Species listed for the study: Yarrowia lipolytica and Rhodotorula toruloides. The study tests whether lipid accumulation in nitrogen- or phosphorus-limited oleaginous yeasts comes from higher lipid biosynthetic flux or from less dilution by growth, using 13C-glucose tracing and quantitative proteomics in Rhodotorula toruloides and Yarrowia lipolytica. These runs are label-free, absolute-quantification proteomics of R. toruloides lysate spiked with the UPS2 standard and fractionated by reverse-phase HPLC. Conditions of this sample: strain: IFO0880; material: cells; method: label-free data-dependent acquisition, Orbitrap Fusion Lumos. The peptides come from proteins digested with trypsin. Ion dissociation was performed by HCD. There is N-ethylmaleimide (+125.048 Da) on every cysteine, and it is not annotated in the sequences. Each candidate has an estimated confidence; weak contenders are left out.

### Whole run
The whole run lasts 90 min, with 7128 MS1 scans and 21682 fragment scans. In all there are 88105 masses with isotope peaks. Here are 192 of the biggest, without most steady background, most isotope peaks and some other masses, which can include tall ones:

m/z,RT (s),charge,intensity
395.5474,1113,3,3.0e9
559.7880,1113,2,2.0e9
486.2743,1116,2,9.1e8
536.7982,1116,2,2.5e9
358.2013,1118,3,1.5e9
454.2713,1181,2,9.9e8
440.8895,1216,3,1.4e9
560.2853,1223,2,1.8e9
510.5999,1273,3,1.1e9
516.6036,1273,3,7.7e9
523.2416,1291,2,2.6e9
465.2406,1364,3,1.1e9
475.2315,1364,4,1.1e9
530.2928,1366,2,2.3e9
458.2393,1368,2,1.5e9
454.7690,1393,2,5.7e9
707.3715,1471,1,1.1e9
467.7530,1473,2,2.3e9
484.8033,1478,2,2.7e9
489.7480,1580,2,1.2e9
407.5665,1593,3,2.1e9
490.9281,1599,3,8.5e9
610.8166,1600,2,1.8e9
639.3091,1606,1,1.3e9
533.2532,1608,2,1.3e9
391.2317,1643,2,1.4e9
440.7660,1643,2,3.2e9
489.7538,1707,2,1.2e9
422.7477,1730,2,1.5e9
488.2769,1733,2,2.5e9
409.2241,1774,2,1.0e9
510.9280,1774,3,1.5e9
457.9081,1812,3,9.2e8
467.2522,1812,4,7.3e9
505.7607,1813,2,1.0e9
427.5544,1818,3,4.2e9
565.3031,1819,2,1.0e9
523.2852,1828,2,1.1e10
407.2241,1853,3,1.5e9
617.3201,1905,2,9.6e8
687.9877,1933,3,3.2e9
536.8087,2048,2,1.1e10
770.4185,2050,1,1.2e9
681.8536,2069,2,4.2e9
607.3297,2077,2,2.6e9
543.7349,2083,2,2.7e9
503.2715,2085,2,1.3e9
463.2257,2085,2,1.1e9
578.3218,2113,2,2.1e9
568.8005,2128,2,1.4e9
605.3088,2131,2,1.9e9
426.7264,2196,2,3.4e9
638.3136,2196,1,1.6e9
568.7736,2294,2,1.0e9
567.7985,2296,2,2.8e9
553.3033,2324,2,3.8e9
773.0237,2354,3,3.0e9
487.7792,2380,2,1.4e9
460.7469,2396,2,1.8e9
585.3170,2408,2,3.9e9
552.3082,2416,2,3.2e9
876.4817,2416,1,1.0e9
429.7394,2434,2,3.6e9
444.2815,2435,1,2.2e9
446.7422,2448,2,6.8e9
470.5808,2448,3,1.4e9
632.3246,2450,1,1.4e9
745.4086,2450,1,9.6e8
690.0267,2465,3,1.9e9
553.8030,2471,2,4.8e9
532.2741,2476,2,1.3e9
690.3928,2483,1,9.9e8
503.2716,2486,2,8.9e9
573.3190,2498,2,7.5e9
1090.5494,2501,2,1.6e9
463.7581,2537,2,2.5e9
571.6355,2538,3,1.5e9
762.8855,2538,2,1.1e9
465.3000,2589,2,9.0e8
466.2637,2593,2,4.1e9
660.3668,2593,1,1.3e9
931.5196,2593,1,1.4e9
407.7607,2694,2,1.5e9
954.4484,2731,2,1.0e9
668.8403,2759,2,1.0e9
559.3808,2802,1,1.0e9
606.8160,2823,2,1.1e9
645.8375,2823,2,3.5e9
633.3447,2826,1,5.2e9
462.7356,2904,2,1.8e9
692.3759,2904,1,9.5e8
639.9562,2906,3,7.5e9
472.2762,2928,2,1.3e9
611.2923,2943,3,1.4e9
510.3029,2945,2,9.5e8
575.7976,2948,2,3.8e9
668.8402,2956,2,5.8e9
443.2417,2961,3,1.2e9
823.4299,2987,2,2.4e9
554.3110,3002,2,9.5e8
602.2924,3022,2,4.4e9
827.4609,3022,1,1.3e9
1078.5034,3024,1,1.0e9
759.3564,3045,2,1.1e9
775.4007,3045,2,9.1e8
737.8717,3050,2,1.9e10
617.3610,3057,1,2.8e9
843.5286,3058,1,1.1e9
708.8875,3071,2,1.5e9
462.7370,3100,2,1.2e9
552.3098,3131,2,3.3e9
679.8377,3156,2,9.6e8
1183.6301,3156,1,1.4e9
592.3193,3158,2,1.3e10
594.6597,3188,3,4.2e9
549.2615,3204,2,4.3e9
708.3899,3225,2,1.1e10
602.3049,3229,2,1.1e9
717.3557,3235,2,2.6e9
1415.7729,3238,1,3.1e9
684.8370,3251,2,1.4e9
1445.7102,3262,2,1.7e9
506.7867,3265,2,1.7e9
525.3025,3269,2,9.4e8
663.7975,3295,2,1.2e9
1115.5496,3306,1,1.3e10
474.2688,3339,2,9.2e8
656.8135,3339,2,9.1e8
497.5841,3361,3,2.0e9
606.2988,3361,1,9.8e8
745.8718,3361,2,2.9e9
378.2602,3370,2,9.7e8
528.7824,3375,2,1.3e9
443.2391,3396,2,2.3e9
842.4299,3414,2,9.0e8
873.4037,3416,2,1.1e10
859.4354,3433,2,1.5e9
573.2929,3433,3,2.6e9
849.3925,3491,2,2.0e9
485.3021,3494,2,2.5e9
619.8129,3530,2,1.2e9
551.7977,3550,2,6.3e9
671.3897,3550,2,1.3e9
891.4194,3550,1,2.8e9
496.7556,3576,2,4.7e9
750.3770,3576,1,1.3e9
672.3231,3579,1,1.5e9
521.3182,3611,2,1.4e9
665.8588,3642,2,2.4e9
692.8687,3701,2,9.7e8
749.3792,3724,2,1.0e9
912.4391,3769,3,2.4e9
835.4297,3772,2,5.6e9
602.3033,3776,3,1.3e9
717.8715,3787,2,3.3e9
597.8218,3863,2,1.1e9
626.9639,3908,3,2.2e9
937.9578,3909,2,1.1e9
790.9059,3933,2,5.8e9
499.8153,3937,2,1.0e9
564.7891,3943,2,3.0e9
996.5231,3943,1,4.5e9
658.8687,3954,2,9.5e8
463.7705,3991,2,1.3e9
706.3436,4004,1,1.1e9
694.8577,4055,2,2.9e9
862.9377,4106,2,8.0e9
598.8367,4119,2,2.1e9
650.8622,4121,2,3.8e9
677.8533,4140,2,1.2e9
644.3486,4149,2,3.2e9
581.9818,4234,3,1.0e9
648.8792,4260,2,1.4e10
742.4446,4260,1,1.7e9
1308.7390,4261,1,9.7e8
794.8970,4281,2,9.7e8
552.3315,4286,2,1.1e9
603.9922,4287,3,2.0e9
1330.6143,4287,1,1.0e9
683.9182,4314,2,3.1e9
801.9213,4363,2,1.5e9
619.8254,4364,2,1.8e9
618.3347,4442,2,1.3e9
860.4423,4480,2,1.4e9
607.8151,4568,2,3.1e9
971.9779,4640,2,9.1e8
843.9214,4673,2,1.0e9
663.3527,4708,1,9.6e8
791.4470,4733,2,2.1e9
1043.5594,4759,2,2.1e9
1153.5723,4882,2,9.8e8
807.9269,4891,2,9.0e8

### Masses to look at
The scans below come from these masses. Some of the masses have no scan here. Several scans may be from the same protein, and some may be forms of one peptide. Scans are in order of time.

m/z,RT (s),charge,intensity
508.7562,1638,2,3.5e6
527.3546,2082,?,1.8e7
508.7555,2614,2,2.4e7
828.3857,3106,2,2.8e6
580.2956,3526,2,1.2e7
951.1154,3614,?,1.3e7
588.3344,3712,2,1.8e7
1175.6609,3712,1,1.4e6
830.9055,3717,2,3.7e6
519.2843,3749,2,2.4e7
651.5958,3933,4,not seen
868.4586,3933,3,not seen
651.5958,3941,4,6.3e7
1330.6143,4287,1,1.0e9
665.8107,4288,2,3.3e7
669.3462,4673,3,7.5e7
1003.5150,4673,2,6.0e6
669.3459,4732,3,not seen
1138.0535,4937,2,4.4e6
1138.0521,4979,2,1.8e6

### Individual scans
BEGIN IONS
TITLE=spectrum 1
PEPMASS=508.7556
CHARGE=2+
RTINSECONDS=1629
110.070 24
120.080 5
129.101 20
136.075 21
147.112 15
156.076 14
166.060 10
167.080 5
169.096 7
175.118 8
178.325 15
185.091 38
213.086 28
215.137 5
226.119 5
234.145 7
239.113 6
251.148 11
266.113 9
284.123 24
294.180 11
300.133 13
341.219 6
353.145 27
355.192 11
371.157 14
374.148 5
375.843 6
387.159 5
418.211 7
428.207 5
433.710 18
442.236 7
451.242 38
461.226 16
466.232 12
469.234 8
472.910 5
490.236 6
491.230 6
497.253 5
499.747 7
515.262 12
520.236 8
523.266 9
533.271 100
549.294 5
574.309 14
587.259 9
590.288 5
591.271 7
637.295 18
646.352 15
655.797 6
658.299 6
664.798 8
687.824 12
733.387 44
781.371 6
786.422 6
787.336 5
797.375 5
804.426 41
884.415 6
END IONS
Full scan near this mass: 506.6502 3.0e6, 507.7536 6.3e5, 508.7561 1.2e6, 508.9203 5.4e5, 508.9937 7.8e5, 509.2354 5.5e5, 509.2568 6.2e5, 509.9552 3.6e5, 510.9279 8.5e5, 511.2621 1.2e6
Explained peaks: 147.112 [y_1+], 234.145 [y_2+], 533.271 [y_4+], 646.352 [y_5+], 733.387 [y_6+], 804.426 [y_7+], 451.242 [y_8++], 213.086 [b_2+], 284.123 [b_3+], 371.157 [b_4+], 129.101 [y_1-H2O+], 418.211 [y_3-H2O+], 515.262 [y_4-H2O+], 786.422 [y_7-H2O+], 442.236 [y_8-H2O++], 266.113 [b_3-H2O+], 353.145 [b_4-H2O+], 466.232 [b_5-H2O+], 185.091 [a_2+], 499.747 [precursor-H2O++], 169.096 [internal-PA], 300.133 [internal-PW[+15.9949]]
Suggested sequence: DPASIPW[+15.9949]SK
Conf.: 70%
Protein: Glyceraldehyde-3-phosphate dehydrogenase (Rt10032_c15g5469, A0A511KM39), if the peptide is right

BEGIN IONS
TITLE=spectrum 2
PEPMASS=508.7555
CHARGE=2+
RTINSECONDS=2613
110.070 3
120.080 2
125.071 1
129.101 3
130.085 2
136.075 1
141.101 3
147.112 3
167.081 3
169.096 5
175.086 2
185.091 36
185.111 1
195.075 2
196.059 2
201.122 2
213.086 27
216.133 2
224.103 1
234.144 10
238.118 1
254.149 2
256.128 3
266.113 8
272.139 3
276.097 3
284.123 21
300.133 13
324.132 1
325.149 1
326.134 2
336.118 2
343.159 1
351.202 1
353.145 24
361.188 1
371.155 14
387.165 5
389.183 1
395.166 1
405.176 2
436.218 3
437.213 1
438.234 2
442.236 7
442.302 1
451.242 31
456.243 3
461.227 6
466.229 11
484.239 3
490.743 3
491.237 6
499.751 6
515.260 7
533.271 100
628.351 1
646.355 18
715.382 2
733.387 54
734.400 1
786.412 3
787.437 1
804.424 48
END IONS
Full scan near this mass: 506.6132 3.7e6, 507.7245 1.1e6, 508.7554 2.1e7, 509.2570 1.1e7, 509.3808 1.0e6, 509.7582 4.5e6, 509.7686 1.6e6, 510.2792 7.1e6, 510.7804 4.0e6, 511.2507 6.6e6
Explained peaks: 147.112 [y_1+], 234.144 [y_2+], 436.218 [y_3+], 533.271 [y_4+], 646.355 [y_5+], 733.387 [y_6+], 804.424 [y_7+], 451.242 [y_8++], 213.086 [b_2+], 284.123 [b_3+], 371.155 [b_4+], 484.239 [b_5+], 129.101 [y_1-H2O+], 130.085 [y_1-NH3+], 216.133 [y_2-H2O+], 515.260 [y_4-H2O+], 715.382 [y_6-H2O+], 786.412 [y_7-H2O+], 442.236 [y_8-H2O++], 195.075 [b_2-H2O+], 266.113 [b_3-H2O+], 353.145 [b_4-H2O+], 466.229 [b_5-H2O+], 185.091 [a_2+], 256.128 [a_3+], 343.159 [a_4+], 456.243 [a_5+], 499.751 [precursor-H2O++], 141.101 [internal-PA-CO], 169.096 [internal-PA], 201.122 [internal-SI], 272.139 [internal-PW[+15.9949]-CO], 300.133 [internal-PW[+15.9949]], 387.165 [internal-PW[+15.9949]S]
Suggested sequence: DPASIPW[+15.9949]SK
Conf.: 75%
Protein: Glyceraldehyde-3-phosphate dehydrogenase (Rt10032_c15g5469, A0A511KM39), if the peptide is right

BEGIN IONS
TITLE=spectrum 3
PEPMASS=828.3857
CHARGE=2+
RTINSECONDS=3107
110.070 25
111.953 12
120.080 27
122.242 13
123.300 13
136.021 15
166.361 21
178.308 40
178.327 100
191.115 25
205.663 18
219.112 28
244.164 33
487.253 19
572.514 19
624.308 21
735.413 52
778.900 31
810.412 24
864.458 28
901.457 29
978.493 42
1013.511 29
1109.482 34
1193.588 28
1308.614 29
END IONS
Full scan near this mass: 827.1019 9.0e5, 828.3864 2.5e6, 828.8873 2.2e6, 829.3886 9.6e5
Explained peaks: 735.413 [y_6+], 864.458 [y_7+], 978.493 [y_8+], 1193.588 [y_10+], 1308.614 [y_11+], 219.112 [b_2+], 191.115 [a_2+], 120.080 [imm F]
Suggested sequence: FAEDSQNEFAQTLR
Conf.: 90%
Protein: ELMO/CED-12 family-domain containing protein (AAT19DRAFT_9199, A0A2T0AJC9)

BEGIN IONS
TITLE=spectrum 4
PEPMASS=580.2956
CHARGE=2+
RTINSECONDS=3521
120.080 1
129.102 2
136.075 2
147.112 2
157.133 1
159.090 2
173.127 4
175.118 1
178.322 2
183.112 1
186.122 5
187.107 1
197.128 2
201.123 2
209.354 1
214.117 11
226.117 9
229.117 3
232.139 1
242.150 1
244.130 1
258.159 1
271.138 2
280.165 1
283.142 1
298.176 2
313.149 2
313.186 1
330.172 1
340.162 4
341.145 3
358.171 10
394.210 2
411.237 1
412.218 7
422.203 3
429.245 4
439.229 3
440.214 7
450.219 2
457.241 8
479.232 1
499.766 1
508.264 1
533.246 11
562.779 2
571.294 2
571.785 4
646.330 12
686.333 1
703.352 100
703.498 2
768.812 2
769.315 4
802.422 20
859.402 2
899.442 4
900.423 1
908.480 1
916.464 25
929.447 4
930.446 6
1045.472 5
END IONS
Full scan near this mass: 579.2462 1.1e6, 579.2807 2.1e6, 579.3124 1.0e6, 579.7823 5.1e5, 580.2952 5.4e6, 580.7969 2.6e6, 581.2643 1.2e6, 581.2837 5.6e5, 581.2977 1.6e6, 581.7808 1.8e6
Explained peaks: 175.118 [y_1+], 232.139 [y_2+], 533.246 [y_5+], 646.330 [y_6+], 703.352 [y_7+], 802.422 [y_8+], 916.464 [y_9+], 508.264 [y_10++], 244.130 [b_3+], 358.171 [b_4+], 457.241 [b_5+], 686.333 [y_7-NH3+], 899.442 [y_9-NH3+], 450.219 [y_9-NH3++], 226.117 [b_3-H2O+], 340.162 [b_4-H2O+], 341.145 [b_4-NH3+], 439.229 [b_5-H2O+], 440.214 [b_5-NH3+], 429.245 [a_5+], 571.294 [precursor-H2O++], 571.785 [precursor-NH3++], 186.122 [internal-VN-CO], 187.107 [internal-SV], 214.117 [internal-VN], 271.138 [internal-NVG], 313.186 [internal-VNV], 120.080 [imm F]
Suggested sequence: GSVNVGIN[-17.0265]GFGR
Conf.: 70%
Protein: Glyceraldehyde-3-phosphate dehydrogenase (Rt10032_c15g5469, A0A511KM39), if the peptide is right

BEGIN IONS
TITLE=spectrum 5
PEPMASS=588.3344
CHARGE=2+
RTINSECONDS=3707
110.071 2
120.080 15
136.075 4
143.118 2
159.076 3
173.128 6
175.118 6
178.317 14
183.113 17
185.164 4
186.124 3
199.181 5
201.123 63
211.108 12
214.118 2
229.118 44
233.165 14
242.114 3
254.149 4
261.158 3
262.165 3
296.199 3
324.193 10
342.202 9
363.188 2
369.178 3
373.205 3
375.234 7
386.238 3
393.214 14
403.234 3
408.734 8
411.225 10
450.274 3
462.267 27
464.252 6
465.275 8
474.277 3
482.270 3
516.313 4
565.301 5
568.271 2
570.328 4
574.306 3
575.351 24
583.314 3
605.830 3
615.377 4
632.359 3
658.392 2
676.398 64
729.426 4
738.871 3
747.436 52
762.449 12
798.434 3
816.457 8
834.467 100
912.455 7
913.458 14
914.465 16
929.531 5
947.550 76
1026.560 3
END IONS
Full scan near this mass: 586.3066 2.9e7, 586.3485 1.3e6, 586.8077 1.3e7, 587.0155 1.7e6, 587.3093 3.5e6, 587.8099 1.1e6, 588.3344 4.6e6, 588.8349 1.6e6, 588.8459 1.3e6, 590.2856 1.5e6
Explained peaks: 175.118 [y_1+], 375.234 [y_3+], 462.267 [y_4+], 575.351 [y_5+], 676.398 [y_6+], 747.436 [y_7+], 834.467 [y_8+], 947.550 [y_9+], 474.277 [y_9++], 229.118 [b_2+], 342.202 [b_3+], 658.392 [y_6-H2O+], 729.426 [y_7-H2O+], 816.457 [y_8-H2O+], 408.734 [y_8-H2O++], 465.275 [y_9-H2O++], 211.108 [b_2-H2O+], 324.193 [b_3-H2O+], 411.225 [b_4-H2O+], 201.123 [a_2+], 159.076 [internal-SA], 373.205 [internal-LSAT]
Suggested sequence: EVLSATLSSLR
Conf.: 99%
Protein: Uncharacterized protein (FGENESH: predicted gene_14.123, A0A0K3CPU1)

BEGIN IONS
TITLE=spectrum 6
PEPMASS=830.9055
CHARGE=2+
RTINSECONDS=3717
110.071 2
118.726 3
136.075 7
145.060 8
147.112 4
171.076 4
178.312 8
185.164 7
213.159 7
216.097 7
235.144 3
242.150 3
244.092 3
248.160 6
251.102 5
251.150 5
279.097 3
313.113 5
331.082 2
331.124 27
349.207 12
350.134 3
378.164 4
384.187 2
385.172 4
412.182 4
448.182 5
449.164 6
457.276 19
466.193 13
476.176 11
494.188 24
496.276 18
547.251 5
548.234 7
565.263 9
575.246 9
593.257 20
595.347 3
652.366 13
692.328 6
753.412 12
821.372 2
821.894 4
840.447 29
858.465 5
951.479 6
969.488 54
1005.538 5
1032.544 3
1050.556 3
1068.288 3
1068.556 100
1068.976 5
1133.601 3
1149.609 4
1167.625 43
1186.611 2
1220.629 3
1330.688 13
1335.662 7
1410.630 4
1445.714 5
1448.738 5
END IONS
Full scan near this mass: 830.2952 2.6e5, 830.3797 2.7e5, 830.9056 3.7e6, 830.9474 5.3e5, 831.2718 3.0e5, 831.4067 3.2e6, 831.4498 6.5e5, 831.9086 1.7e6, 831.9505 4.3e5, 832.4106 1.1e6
Explained peaks: 147.112 [y_1+], 248.160 [y_2+], 349.207 [y_3+], 496.276 [y_4+], 595.347 [y_5+], 652.366 [y_6+], 753.412 [y_7+], 840.447 [y_8+], 969.488 [y_9+], 1068.556 [y_10+], 1167.625 [y_11+], 1330.688 [y_12+], 1445.714 [y_13+], 145.060 [b_2+], 216.097 [b_3+], 331.124 [b_4+], 494.188 [b_5+], 593.257 [b_6+], 692.328 [b_7+], 821.372 [b_8+], 951.479 [y_9-H2O+], 1149.609 [y_11-H2O+], 313.113 [b_4-H2O+], 476.176 [b_5-H2O+], 575.246 [b_6-H2O+], 466.193 [a_5+], 565.263 [a_6+], 821.894 [precursor-H2O++], 244.092 [internal-GAD], 251.102 [internal-DY-CO], 279.097 [internal-DY], 350.134 [internal-ADY], 378.164 [internal-DYV], 136.075 [imm Y]
Suggested sequence: SGADYVVESTGVFTTK
Conf.: 99%
Protein: Glyceraldehyde-3-phosphate dehydrogenase (Rt10032_c15g5469, A0A511KM39)
Looks chimeric with: IVIDSQFNTSVPNVK, charge 2, m/z 830.95; its peaks: 213.159 [b_2+], 457.276 [y_4+], 858.465 [y_8+], 1005.538 [y_9+], 1133.601 [y_10+], 1220.629 [y_11+], 1335.662 [y_12+], 1448.738 [y_13+]

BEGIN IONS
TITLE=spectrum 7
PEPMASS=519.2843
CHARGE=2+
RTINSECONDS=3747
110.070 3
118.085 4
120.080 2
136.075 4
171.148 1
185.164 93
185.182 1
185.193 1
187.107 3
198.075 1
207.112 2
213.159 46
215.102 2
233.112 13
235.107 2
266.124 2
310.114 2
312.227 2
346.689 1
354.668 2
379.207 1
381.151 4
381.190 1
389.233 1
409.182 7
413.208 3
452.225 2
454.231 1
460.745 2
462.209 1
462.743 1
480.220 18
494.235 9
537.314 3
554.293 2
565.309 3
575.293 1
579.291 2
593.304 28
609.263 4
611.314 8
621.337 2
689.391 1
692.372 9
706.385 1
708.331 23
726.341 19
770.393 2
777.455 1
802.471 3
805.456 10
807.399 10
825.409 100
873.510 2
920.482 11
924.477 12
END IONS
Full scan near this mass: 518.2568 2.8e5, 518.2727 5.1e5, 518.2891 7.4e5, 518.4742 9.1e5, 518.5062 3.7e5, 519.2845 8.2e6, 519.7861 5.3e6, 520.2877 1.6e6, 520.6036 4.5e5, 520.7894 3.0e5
Explained peaks: 118.085 [y_1+], 233.112 [y_2+], 554.293 [y_5+], 611.314 [y_6+], 726.341 [y_7+], 825.409 [y_8+], 413.208 [y_8++], 924.477 [y_9+], 462.743 [y_9++], 213.159 [b_2+], 312.227 [b_3+], 621.337 [b_6+], 692.372 [b_7+], 346.689 [b_7++], 805.456 [b_8+], 920.482 [b_9+], 460.745 [b_9++], 215.102 [y_2-H2O+], 593.304 [y_6-H2O+], 708.331 [y_7-H2O+], 354.668 [y_7-H2O++], 807.399 [y_8-H2O+], 185.164 [a_2+], 266.124 [internal-GHA], 310.114 [internal-DGH], 379.207 [internal-GHAI], 381.151 [internal-DGHA], 409.182 [internal-VDGH], 110.070 [imm H]
Suggested sequence: LVVDGHAIDV
Conf.: 99%
Protein: Glyceraldehyde-3-phosphate dehydrogenase (Rt10032_c15g5469, A0A511KM39)

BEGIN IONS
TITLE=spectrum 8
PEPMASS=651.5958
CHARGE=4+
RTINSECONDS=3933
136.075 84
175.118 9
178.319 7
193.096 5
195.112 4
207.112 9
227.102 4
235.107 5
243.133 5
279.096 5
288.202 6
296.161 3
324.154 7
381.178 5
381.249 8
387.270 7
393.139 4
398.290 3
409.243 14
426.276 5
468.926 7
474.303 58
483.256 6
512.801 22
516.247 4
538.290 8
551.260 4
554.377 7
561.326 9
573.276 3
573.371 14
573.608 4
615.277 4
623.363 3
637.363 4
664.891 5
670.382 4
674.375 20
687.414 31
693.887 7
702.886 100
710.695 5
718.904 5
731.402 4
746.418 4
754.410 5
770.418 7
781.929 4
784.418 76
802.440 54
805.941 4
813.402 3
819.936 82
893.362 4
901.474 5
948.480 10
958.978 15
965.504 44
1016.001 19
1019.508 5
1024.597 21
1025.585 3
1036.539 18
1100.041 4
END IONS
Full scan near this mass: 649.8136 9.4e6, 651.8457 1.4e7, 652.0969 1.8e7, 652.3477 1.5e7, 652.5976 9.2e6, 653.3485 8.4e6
Explained peaks: 175.118 [y_1+], 288.202 [y_2+], 387.270 [y_3+], 474.303 [y_4+], 573.371 [y_5+], 687.414 [y_6+], 802.440 [y_7+], 965.504 [y_8+], 483.256 [y_8++], 1036.539 [y_9+], 554.377 [b_5+], 1024.597 [b_9+], 512.801 [b_9++], 561.326 [b_10++], 674.375 [b_12++], 702.886 [b_13++], 468.926 [b_13+++], 784.418 [b_14++], 819.936 [b_15++], 901.474 [b_16++], 958.978 [b_17++], 1016.001 [b_18++], 710.695 [b_19+++], 670.382 [y_6-NH3+], 948.480 [y_8-NH3+], 1019.508 [y_9-NH3+], 693.887 [b_13-H2O++], 1100.041 [b_20-H2O++], 195.112 [internal-PP], 207.112 [internal-YA-CO], 227.102 [internal-PE], 235.107 [internal-YA], 243.133 [internal-EL], 279.096 [internal-YD], 324.154 [internal-PPE], 381.178 [internal-PPEG], 393.139 [internal-YDN], 615.277 [internal-PPEGYA], 136.075 [imm Y]
Suggested sequence: VRGIKPELMPPEGYAYDNVSVLR
Conf.: 99%
Protein: tRNA (guanine-N(7)-)-methyltransferase (FGENESH: predicted gene_13.225, A0A0K3CLJ5)

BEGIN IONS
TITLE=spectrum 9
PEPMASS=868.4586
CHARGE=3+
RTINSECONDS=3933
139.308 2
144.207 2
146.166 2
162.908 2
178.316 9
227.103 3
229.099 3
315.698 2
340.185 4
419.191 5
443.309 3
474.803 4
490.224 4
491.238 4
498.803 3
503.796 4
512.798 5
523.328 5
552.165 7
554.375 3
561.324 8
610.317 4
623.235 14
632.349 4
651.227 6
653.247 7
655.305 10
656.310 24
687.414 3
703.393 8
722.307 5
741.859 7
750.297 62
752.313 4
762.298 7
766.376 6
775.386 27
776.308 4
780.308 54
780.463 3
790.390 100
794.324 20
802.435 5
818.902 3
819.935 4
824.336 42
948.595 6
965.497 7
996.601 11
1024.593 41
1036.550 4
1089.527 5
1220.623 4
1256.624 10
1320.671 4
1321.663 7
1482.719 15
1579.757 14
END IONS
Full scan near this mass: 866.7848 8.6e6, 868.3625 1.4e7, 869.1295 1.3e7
Same neutral mass as scan 8, in a different charge state and at about the same time. Recurring here: scan 8's b_9+, b_9++, b_10++, b_15++, y_6+, y_7+, y_8+ and y_9+.
Explained peaks: 687.414 [y_6+], 802.435 [y_7+], 965.497 [y_8+], 1036.550 [y_9+], 1256.624 [y_11+], 1482.719 [y_13+], 741.859 [y_13++], 1579.757 [y_14+], 790.390 [y_14++], 1089.527 [y_19++], 554.375 [b_5+], 780.463 [b_7+], 1024.593 [b_9+], 512.798 [b_9++], 561.324 [b_10++], 819.935 [b_15++], 503.796 [b_9-H2O++], 996.601 [a_9+], 340.185 [internal-PEL]
Suggested sequence: VRGIKPELMPPEGYAYDNVSVLR
Conf.: 90%
Protein: tRNA (guanine-N(7)-)-methyltransferase (FGENESH: predicted gene_13.225, A0A0K3CLJ5)

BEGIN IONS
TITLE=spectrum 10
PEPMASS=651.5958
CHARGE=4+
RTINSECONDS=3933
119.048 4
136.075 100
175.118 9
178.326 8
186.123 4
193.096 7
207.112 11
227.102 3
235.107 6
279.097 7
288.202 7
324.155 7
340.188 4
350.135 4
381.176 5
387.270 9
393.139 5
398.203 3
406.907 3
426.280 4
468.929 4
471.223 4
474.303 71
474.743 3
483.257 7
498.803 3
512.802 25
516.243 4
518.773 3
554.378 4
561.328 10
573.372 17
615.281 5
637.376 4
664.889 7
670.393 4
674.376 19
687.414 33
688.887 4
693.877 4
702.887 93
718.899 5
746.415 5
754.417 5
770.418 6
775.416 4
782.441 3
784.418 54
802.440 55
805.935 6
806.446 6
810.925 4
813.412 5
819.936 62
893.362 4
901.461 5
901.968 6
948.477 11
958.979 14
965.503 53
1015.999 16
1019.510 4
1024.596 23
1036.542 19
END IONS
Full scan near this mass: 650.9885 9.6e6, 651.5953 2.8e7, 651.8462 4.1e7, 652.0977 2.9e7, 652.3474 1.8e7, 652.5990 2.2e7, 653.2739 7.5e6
The same precursor as scan 8 and at about the same time. Recurring here: that scan's y_3+, y_4+, y_5+, y_6+, y_7+, y_8+, y_8++ and y_9+.
Explained peaks: 175.118 [y_1+], 288.202 [y_2+], 387.270 [y_3+], 474.303 [y_4+], 573.372 [y_5+], 687.414 [y_6+], 802.440 [y_7+], 965.503 [y_8+], 483.257 [y_8++], 1036.542 [y_9+], 518.773 [y_9++], 426.280 [b_4+], 554.378 [b_5+], 1024.596 [b_9+], 512.802 [b_9++], 561.328 [b_10++], 406.907 [b_11+++], 674.376 [b_12++], 702.887 [b_13++], 468.929 [b_13+++], 784.418 [b_14++], 819.936 [b_15++], 901.461 [b_16++], 958.979 [b_17++], 1015.999 [b_18++], 670.393 [y_6-NH3+], 948.477 [y_8-NH3+], 474.743 [y_8-NH3++], 1019.510 [y_9-NH3+], 693.877 [b_13-H2O++], 775.416 [b_14-H2O++], 810.925 [b_15-H2O++], 207.112 [internal-YA-CO], 227.102 [internal-PE], 235.107 [internal-YA], 279.097 [internal-YD], 324.155 [internal-PPE], 340.188 [internal-PEL], 350.135 [internal-EGY], 381.176 [internal-PPEG], 393.139 [internal-YDN], 471.223 [internal-PELM], 136.075 [imm Y], 901.968 [b_16++ iso1]
Suggested sequence: VRGIKPELMPPEGYAYDNVSVLR
Conf.: 99%
Protein: tRNA (guanine-N(7)-)-methyltransferase (FGENESH: predicted gene_13.225, A0A0K3CLJ5)

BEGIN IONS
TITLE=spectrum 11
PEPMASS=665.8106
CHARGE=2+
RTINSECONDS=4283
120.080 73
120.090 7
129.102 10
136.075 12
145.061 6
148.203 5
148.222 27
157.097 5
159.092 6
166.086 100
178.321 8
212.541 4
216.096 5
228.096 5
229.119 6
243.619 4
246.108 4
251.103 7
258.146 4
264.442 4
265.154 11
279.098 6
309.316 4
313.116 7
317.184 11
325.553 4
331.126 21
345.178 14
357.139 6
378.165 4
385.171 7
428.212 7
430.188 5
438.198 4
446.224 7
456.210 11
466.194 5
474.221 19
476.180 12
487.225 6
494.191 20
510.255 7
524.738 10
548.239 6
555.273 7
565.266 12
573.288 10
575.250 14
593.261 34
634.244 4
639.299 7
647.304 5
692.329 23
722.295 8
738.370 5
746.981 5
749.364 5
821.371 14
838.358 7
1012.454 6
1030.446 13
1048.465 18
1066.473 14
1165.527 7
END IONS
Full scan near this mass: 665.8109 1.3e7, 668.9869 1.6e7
Relative to scan 6, this peptide measures about 330.19 Da lighter. Recurring here: that scan's b_2+, b_3+, b_4+, b_5+, b_6+, b_7+ and b_8+. Shifted by that mass: that scan's y_4+ to 166.086 (y_1+ here), y_5+ to 265.154 (y_2+ here), y_8+ to 510.255 (y_5+ here), y_9+ to 639.299 (y_6+ here), y_10+ to 738.370 (y_7+ here).
Explained peaks: 166.086 [y_1+], 265.154 [y_2+], 510.255 [y_5+], 639.299 [y_6+], 738.370 [y_7+], 145.061 [b_2+], 216.096 [b_3+], 331.126 [b_4+], 494.191 [b_5+], 593.261 [b_6+], 692.329 [b_7+], 821.371 [b_8+], 1066.473 [b_11+], 1165.527 [b_12+], 313.116 [b_4-H2O+], 476.180 [b_5-H2O+], 575.250 [b_6-H2O+], 1048.465 [b_11-H2O+], 466.194 [a_5+], 565.266 [a_6+], 129.102 [internal-GV-CO], 157.097 [internal-GV], 228.096 [internal-STG-H2O], 229.119 [internal-VE], 246.108 [internal-STG], 251.103 [internal-DY-CO], 258.146 [internal-TGV], 279.098 [internal-DY], 345.178 [internal-STGV], 378.165 [internal-DYV], 120.080 [imm F], 136.075 [imm Y]
Suggested sequence: SGADYVVESTGVF
Conf.: 99%
Protein: Glyceraldehyde-3-phosphate dehydrogenase (Rt10032_c15g5469, A0A511KM39)

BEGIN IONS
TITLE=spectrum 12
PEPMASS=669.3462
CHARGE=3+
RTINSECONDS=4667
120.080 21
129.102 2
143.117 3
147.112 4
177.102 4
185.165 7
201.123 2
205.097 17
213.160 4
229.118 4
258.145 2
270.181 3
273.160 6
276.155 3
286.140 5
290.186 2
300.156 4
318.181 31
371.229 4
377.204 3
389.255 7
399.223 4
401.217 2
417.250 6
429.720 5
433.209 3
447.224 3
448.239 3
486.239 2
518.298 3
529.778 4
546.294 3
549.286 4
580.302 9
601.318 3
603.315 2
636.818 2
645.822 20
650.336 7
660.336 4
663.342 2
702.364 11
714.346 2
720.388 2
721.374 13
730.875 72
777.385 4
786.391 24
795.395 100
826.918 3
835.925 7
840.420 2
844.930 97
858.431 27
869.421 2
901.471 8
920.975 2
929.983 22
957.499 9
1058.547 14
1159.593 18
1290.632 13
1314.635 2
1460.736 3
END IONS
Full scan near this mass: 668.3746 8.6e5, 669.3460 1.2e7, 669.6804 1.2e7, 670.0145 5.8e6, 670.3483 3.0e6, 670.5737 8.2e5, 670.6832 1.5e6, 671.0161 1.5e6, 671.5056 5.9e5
Explained peaks: 147.112 [y_1+], 276.155 [y_2+], 377.204 [y_3+], 448.239 [y_4+], 549.286 [y_5+], 650.336 [y_6+], 721.374 [y_7+], 858.431 [y_8+], 429.720 [y_8++], 957.499 [y_9+], 1058.547 [y_10+], 529.778 [y_10++], 1159.593 [y_11+], 580.302 [y_11++], 1290.632 [y_12+], 645.822 [y_12++], 702.364 [y_13++], 1460.736 [y_14+], 730.875 [y_14++], 795.395 [y_15++], 844.930 [y_16++], 901.471 [y_17++], 601.318 [y_17+++], 929.983 [y_18++], 205.097 [b_2+], 318.181 [b_3+], 417.250 [b_4+], 546.294 [b_5+], 603.315 [b_6+], 129.102 [y_1-H2O+], 258.145 [y_2-H2O+], 840.420 [y_8-H2O+], 636.818 [y_12-H2O++], 786.391 [y_15-H2O++], 835.925 [y_16-H2O++], 920.975 [y_18-H2O++], 177.102 [a_2+], 290.186 [a_3+], 389.255 [a_4+], 518.298 [a_5+], 663.342 [precursor-H2O+++], 185.165 [internal-IV-CO], 201.123 [internal-TV], 213.160 [internal-IV], 229.118 [internal-VE], 270.181 [internal-GIV], 286.140 [internal-VEG], 300.156 [internal-EGL], 399.223 [internal-GIVE], 433.209 [internal-MTTV], 447.224 [internal-LMTT], 120.080 [imm F]
Suggested sequence: FGIVEGLMTTVHATTATQ[+0.9840]K
Conf.: 99%
Protein: Glyceraldehyde-3-phosphate dehydrogenase (Rt10032_c15g5469, A0A511KM39)

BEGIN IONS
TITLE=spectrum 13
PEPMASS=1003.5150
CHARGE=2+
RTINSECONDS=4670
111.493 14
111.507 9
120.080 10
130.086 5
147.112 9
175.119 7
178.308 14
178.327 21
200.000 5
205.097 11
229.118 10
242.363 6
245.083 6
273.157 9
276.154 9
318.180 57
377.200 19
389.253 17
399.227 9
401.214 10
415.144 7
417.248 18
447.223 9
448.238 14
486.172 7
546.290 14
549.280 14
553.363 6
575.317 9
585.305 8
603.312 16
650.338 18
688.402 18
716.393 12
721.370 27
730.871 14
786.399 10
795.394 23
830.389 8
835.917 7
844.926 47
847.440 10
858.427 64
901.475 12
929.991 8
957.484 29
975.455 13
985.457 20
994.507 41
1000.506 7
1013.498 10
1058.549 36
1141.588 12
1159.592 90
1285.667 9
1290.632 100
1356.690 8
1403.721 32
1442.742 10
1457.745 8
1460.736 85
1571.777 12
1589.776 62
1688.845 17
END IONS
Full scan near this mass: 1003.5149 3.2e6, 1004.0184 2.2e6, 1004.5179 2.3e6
Same neutral mass as scan 12, in a different charge state and at about the same time. Recurring here: scan 12's y_10+, y_11+, y_12+, y_14+, y_14++, y_15++, y_16++ and y_17++.
Explained peaks: 147.112 [y_1+], 276.154 [y_2+], 377.200 [y_3+], 448.238 [y_4+], 549.280 [y_5+], 650.338 [y_6+], 721.370 [y_7+], 858.427 [y_8+], 1058.549 [y_10+], 1159.592 [y_11+], 1290.632 [y_12+], 1403.721 [y_13+], 1460.736 [y_14+], 730.871 [y_14++], 1589.776 [y_15+], 795.394 [y_15++], 1688.845 [y_16+], 844.926 [y_16++], 901.475 [y_17++], 205.097 [b_2+], 318.180 [b_3+], 417.248 [b_4+], 546.290 [b_5+], 603.312 [b_6+], 716.393 [b_7+], 847.440 [b_8+], 1285.667 [b_12+], 1356.690 [b_13+], 1457.745 [b_14+], 130.086 [y_1-NH3+], 1141.588 [y_11-H2O+], 1571.777 [y_15-H2O+], 835.917 [y_16-H2O++], 585.305 [b_6-H2O+], 389.253 [a_4+], 575.317 [a_6+], 688.402 [a_7+], 994.507 [precursor-H2O++], 229.118 [internal-VE], 447.223 [internal-LMTT], 120.080 [imm F]
Suggested sequence: FGIVEGLMTTVHATTATQ[+0.9840]K
Conf.: 99%
Protein: Glyceraldehyde-3-phosphate dehydrogenase (Rt10032_c15g5469, A0A511KM39)

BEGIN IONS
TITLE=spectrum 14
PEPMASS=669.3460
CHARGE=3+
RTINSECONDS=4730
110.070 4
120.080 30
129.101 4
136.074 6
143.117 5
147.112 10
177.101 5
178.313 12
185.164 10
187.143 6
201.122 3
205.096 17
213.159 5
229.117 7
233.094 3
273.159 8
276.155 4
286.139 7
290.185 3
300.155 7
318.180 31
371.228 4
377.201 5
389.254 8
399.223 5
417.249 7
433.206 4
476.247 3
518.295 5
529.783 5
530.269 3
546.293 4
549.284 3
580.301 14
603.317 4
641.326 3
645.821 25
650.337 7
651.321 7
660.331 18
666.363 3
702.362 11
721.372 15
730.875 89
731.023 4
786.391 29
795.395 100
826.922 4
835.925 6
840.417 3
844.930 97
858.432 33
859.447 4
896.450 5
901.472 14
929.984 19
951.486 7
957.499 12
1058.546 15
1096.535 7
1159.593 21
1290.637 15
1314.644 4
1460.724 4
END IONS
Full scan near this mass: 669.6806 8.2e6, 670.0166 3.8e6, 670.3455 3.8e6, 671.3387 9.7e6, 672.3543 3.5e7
Same precursor as scan 12. Recurring here: scan 12's y_12+, y_12++, y_13++, y_14++, y_15++, y_16++, y_17++ and y_18++.
Explained peaks: 147.112 [y_1+], 276.155 [y_2+], 377.201 [y_3+], 549.284 [y_5+], 650.337 [y_6+], 721.372 [y_7+], 858.432 [y_8+], 957.499 [y_9+], 1058.546 [y_10+], 529.783 [y_10++], 1159.593 [y_11+], 580.301 [y_11++], 1290.637 [y_12+], 645.821 [y_12++], 702.362 [y_13++], 730.875 [y_14++], 795.395 [y_15++], 844.930 [y_16++], 901.472 [y_17++], 929.984 [y_18++], 205.096 [b_2+], 318.180 [b_3+], 417.249 [b_4+], 546.293 [b_5+], 603.317 [b_6+], 129.101 [y_1-H2O+], 840.417 [y_8-H2O+], 786.391 [y_15-H2O++], 835.925 [y_16-H2O++], 177.101 [a_2+], 290.185 [a_3+], 389.254 [a_4+], 518.295 [a_5+], 185.164 [internal-IV-CO], 201.122 [internal-TV], 213.159 [internal-IV], 229.117 [internal-VE], 233.094 [internal-MT], 286.139 [internal-VEG], 300.155 [internal-EGL], 399.223 [internal-GIVE], 110.070 [imm H], 120.080 [imm F]
Suggested sequence: FGIVEGLMTTVHATTATQ[+0.9840]K
Conf.: 99%
Protein: Glyceraldehyde-3-phosphate dehydrogenase (Rt10032_c15g5469, A0A511KM39)

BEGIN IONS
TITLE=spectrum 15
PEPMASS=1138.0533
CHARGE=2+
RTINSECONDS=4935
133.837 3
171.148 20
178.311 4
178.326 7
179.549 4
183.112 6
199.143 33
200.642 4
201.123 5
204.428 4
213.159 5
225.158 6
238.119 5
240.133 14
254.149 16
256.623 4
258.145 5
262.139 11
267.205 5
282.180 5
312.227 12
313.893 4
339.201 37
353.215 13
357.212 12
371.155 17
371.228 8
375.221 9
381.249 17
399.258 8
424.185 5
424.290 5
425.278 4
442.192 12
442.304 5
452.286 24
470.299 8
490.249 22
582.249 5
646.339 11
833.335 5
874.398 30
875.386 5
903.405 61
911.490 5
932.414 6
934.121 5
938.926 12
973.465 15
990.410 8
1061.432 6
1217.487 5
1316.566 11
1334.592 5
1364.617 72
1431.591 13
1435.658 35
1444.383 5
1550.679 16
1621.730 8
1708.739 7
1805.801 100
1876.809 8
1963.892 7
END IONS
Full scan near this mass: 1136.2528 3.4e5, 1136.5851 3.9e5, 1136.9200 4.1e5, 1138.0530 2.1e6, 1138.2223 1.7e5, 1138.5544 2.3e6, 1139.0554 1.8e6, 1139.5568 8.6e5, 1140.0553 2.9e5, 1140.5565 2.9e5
Explained peaks: 262.139 [y_2+], 375.221 [y_3+], 490.249 [y_4+], 646.339 [y_6+], 874.398 [y_7+], 973.465 [y_8+], 1364.617 [y_11+], 1435.658 [y_12+], 1550.679 [y_13+], 1621.730 [y_14+], 1708.739 [y_15+], 1805.801 [y_16+], 903.405 [y_16++], 1876.809 [y_17+], 938.926 [y_17++], 1963.892 [y_18+], 199.143 [b_2+], 312.227 [b_3+], 399.258 [b_4+], 470.299 [b_5+], 911.490 [b_10+], 357.212 [y_3-H2O+], 381.249 [b_4-H2O+], 452.286 [b_5-H2O+], 171.148 [a_2+], 442.304 [a_5+], 183.112 [internal-IS-H2O], 201.123 [internal-IS], 213.159 [internal-VI], 371.155 [internal-PSAD], 371.228 [internal-VISA], 442.192 [internal-PSADA]
Suggested sequence: VVISAPSADAPMYVCGVN[+0.9840]LDK
Conf.: 99%
Protein: Glyceraldehyde-3-phosphate dehydrogenase (Rt10032_c15g5469, A0A511KM39)

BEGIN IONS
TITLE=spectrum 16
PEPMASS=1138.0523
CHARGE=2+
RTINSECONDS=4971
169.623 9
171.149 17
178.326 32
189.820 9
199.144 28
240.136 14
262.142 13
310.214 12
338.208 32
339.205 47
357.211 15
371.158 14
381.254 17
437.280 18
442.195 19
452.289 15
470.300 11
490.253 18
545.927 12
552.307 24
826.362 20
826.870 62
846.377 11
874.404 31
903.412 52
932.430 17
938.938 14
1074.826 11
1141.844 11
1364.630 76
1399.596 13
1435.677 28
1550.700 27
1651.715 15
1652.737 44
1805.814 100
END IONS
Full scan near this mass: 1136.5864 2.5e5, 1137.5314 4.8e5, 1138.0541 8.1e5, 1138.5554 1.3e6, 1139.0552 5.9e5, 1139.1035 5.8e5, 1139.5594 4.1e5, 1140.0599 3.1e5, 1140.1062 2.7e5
Same precursor as scan 15. Shared peaks include scan 15's y_4+, y_7+, y_11+, y_12+, y_13+, y_16+, y_16++ and y_17++.
Explained peaks: 262.142 [y_2+], 490.253 [y_4+], 874.404 [y_7+], 1364.630 [y_11+], 1435.677 [y_12+], 1550.700 [y_13+], 1805.814 [y_16+], 903.412 [y_16++], 938.938 [y_17++], 199.144 [b_2+], 470.300 [b_5+], 357.211 [y_3-H2O+], 846.377 [y_15-NH3++], 381.254 [b_4-H2O+], 452.289 [b_5-H2O+], 171.149 [a_2+], 371.158 [internal-PSAD], 442.195 [internal-PSADA]
Suggested sequence: VVISAPSADAPMYVCGVN[+0.9840]LDK
Conf.: 85%
Protein: Glyceraldehyde-3-phosphate dehydrogenase (Rt10032_c15g5469, A0A511KM39)

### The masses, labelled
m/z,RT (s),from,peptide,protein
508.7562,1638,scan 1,DPASIPW[+15.9949]SK (uncertain),"Glyceraldehyde-3-phosphate dehydrogenase (A0A511KM39), if the peptide is right"
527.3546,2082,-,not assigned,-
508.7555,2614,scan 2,DPASIPW[+15.9949]SK (uncertain),"Glyceraldehyde-3-phosphate dehydrogenase (A0A511KM39), if the peptide is right"
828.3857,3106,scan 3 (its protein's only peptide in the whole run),FAEDSQNEFAQTLR,ELMO/CED-12 family-domain containing protein (A0A2T0AJC9) (rests on one peptide)
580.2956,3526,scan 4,GSVNVGIN[-17.0265]GFGR (uncertain),"Glyceraldehyde-3-phosphate dehydrogenase (A0A511KM39), if the peptide is right"
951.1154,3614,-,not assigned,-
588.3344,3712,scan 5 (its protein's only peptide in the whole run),EVLSATLSSLR,Uncharacterized protein (A0A0K3CPU1) (rests on one peptide)
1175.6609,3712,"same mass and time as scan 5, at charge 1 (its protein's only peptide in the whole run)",EVLSATLSSLR,Uncharacterized protein (A0A0K3CPU1) (rests on one peptide)
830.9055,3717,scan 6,SGADYVVESTGVFTTK,Glyceraldehyde-3-phosphate dehydrogenase (A0A511KM39)
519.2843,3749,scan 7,LVVDGHAIDV,Glyceraldehyde-3-phosphate dehydrogenase (A0A511KM39)
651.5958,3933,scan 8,VRGIKPELMPPEGYAYDNVSVLR,tRNA (guanine-N(7)-)-methyltransferase (A0A0K3CLJ5)
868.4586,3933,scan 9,VRGIKPELMPPEGYAYDNVSVLR,tRNA (guanine-N(7)-)-methyltransferase (A0A0K3CLJ5)
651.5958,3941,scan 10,VRGIKPELMPPEGYAYDNVSVLR,tRNA (guanine-N(7)-)-methyltransferase (A0A0K3CLJ5)
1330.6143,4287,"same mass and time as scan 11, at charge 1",SGADYVVESTGVF,Glyceraldehyde-3-phosphate dehydrogenase (A0A511KM39)
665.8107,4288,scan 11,SGADYVVESTGVF,Glyceraldehyde-3-phosphate dehydrogenase (A0A511KM39)
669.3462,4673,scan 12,FGIVEGLMTTVHATTATQ[+0.9840]K,Glyceraldehyde-3-phosphate dehydrogenase (A0A511KM39)
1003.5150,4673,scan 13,FGIVEGLMTTVHATTATQ[+0.9840]K,Glyceraldehyde-3-phosphate dehydrogenase (A0A511KM39)
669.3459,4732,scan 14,FGIVEGLMTTVHATTATQ[+0.9840]K,Glyceraldehyde-3-phosphate dehydrogenase (A0A511KM39)
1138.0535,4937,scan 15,VVISAPSADAPMYVCGVN[+0.9840]LDK,Glyceraldehyde-3-phosphate dehydrogenase (A0A511KM39)
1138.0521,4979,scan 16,VVISAPSADAPMYVCGVN[+0.9840]LDK,Glyceraldehyde-3-phosphate dehydrogenase (A0A511KM39)

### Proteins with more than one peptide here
- Scans 6, 7, 11, 12, 13, 14, 15 and 16: 5 peptides of Glyceraldehyde-3-phosphate dehydrogenase (Rt10032_c15g5469, A0A511KM39). These scans cover residues 94-103, 117-132, 146-166 and 195-213 of its 343 residues. Scans 1, 2 and 4 may belong here too.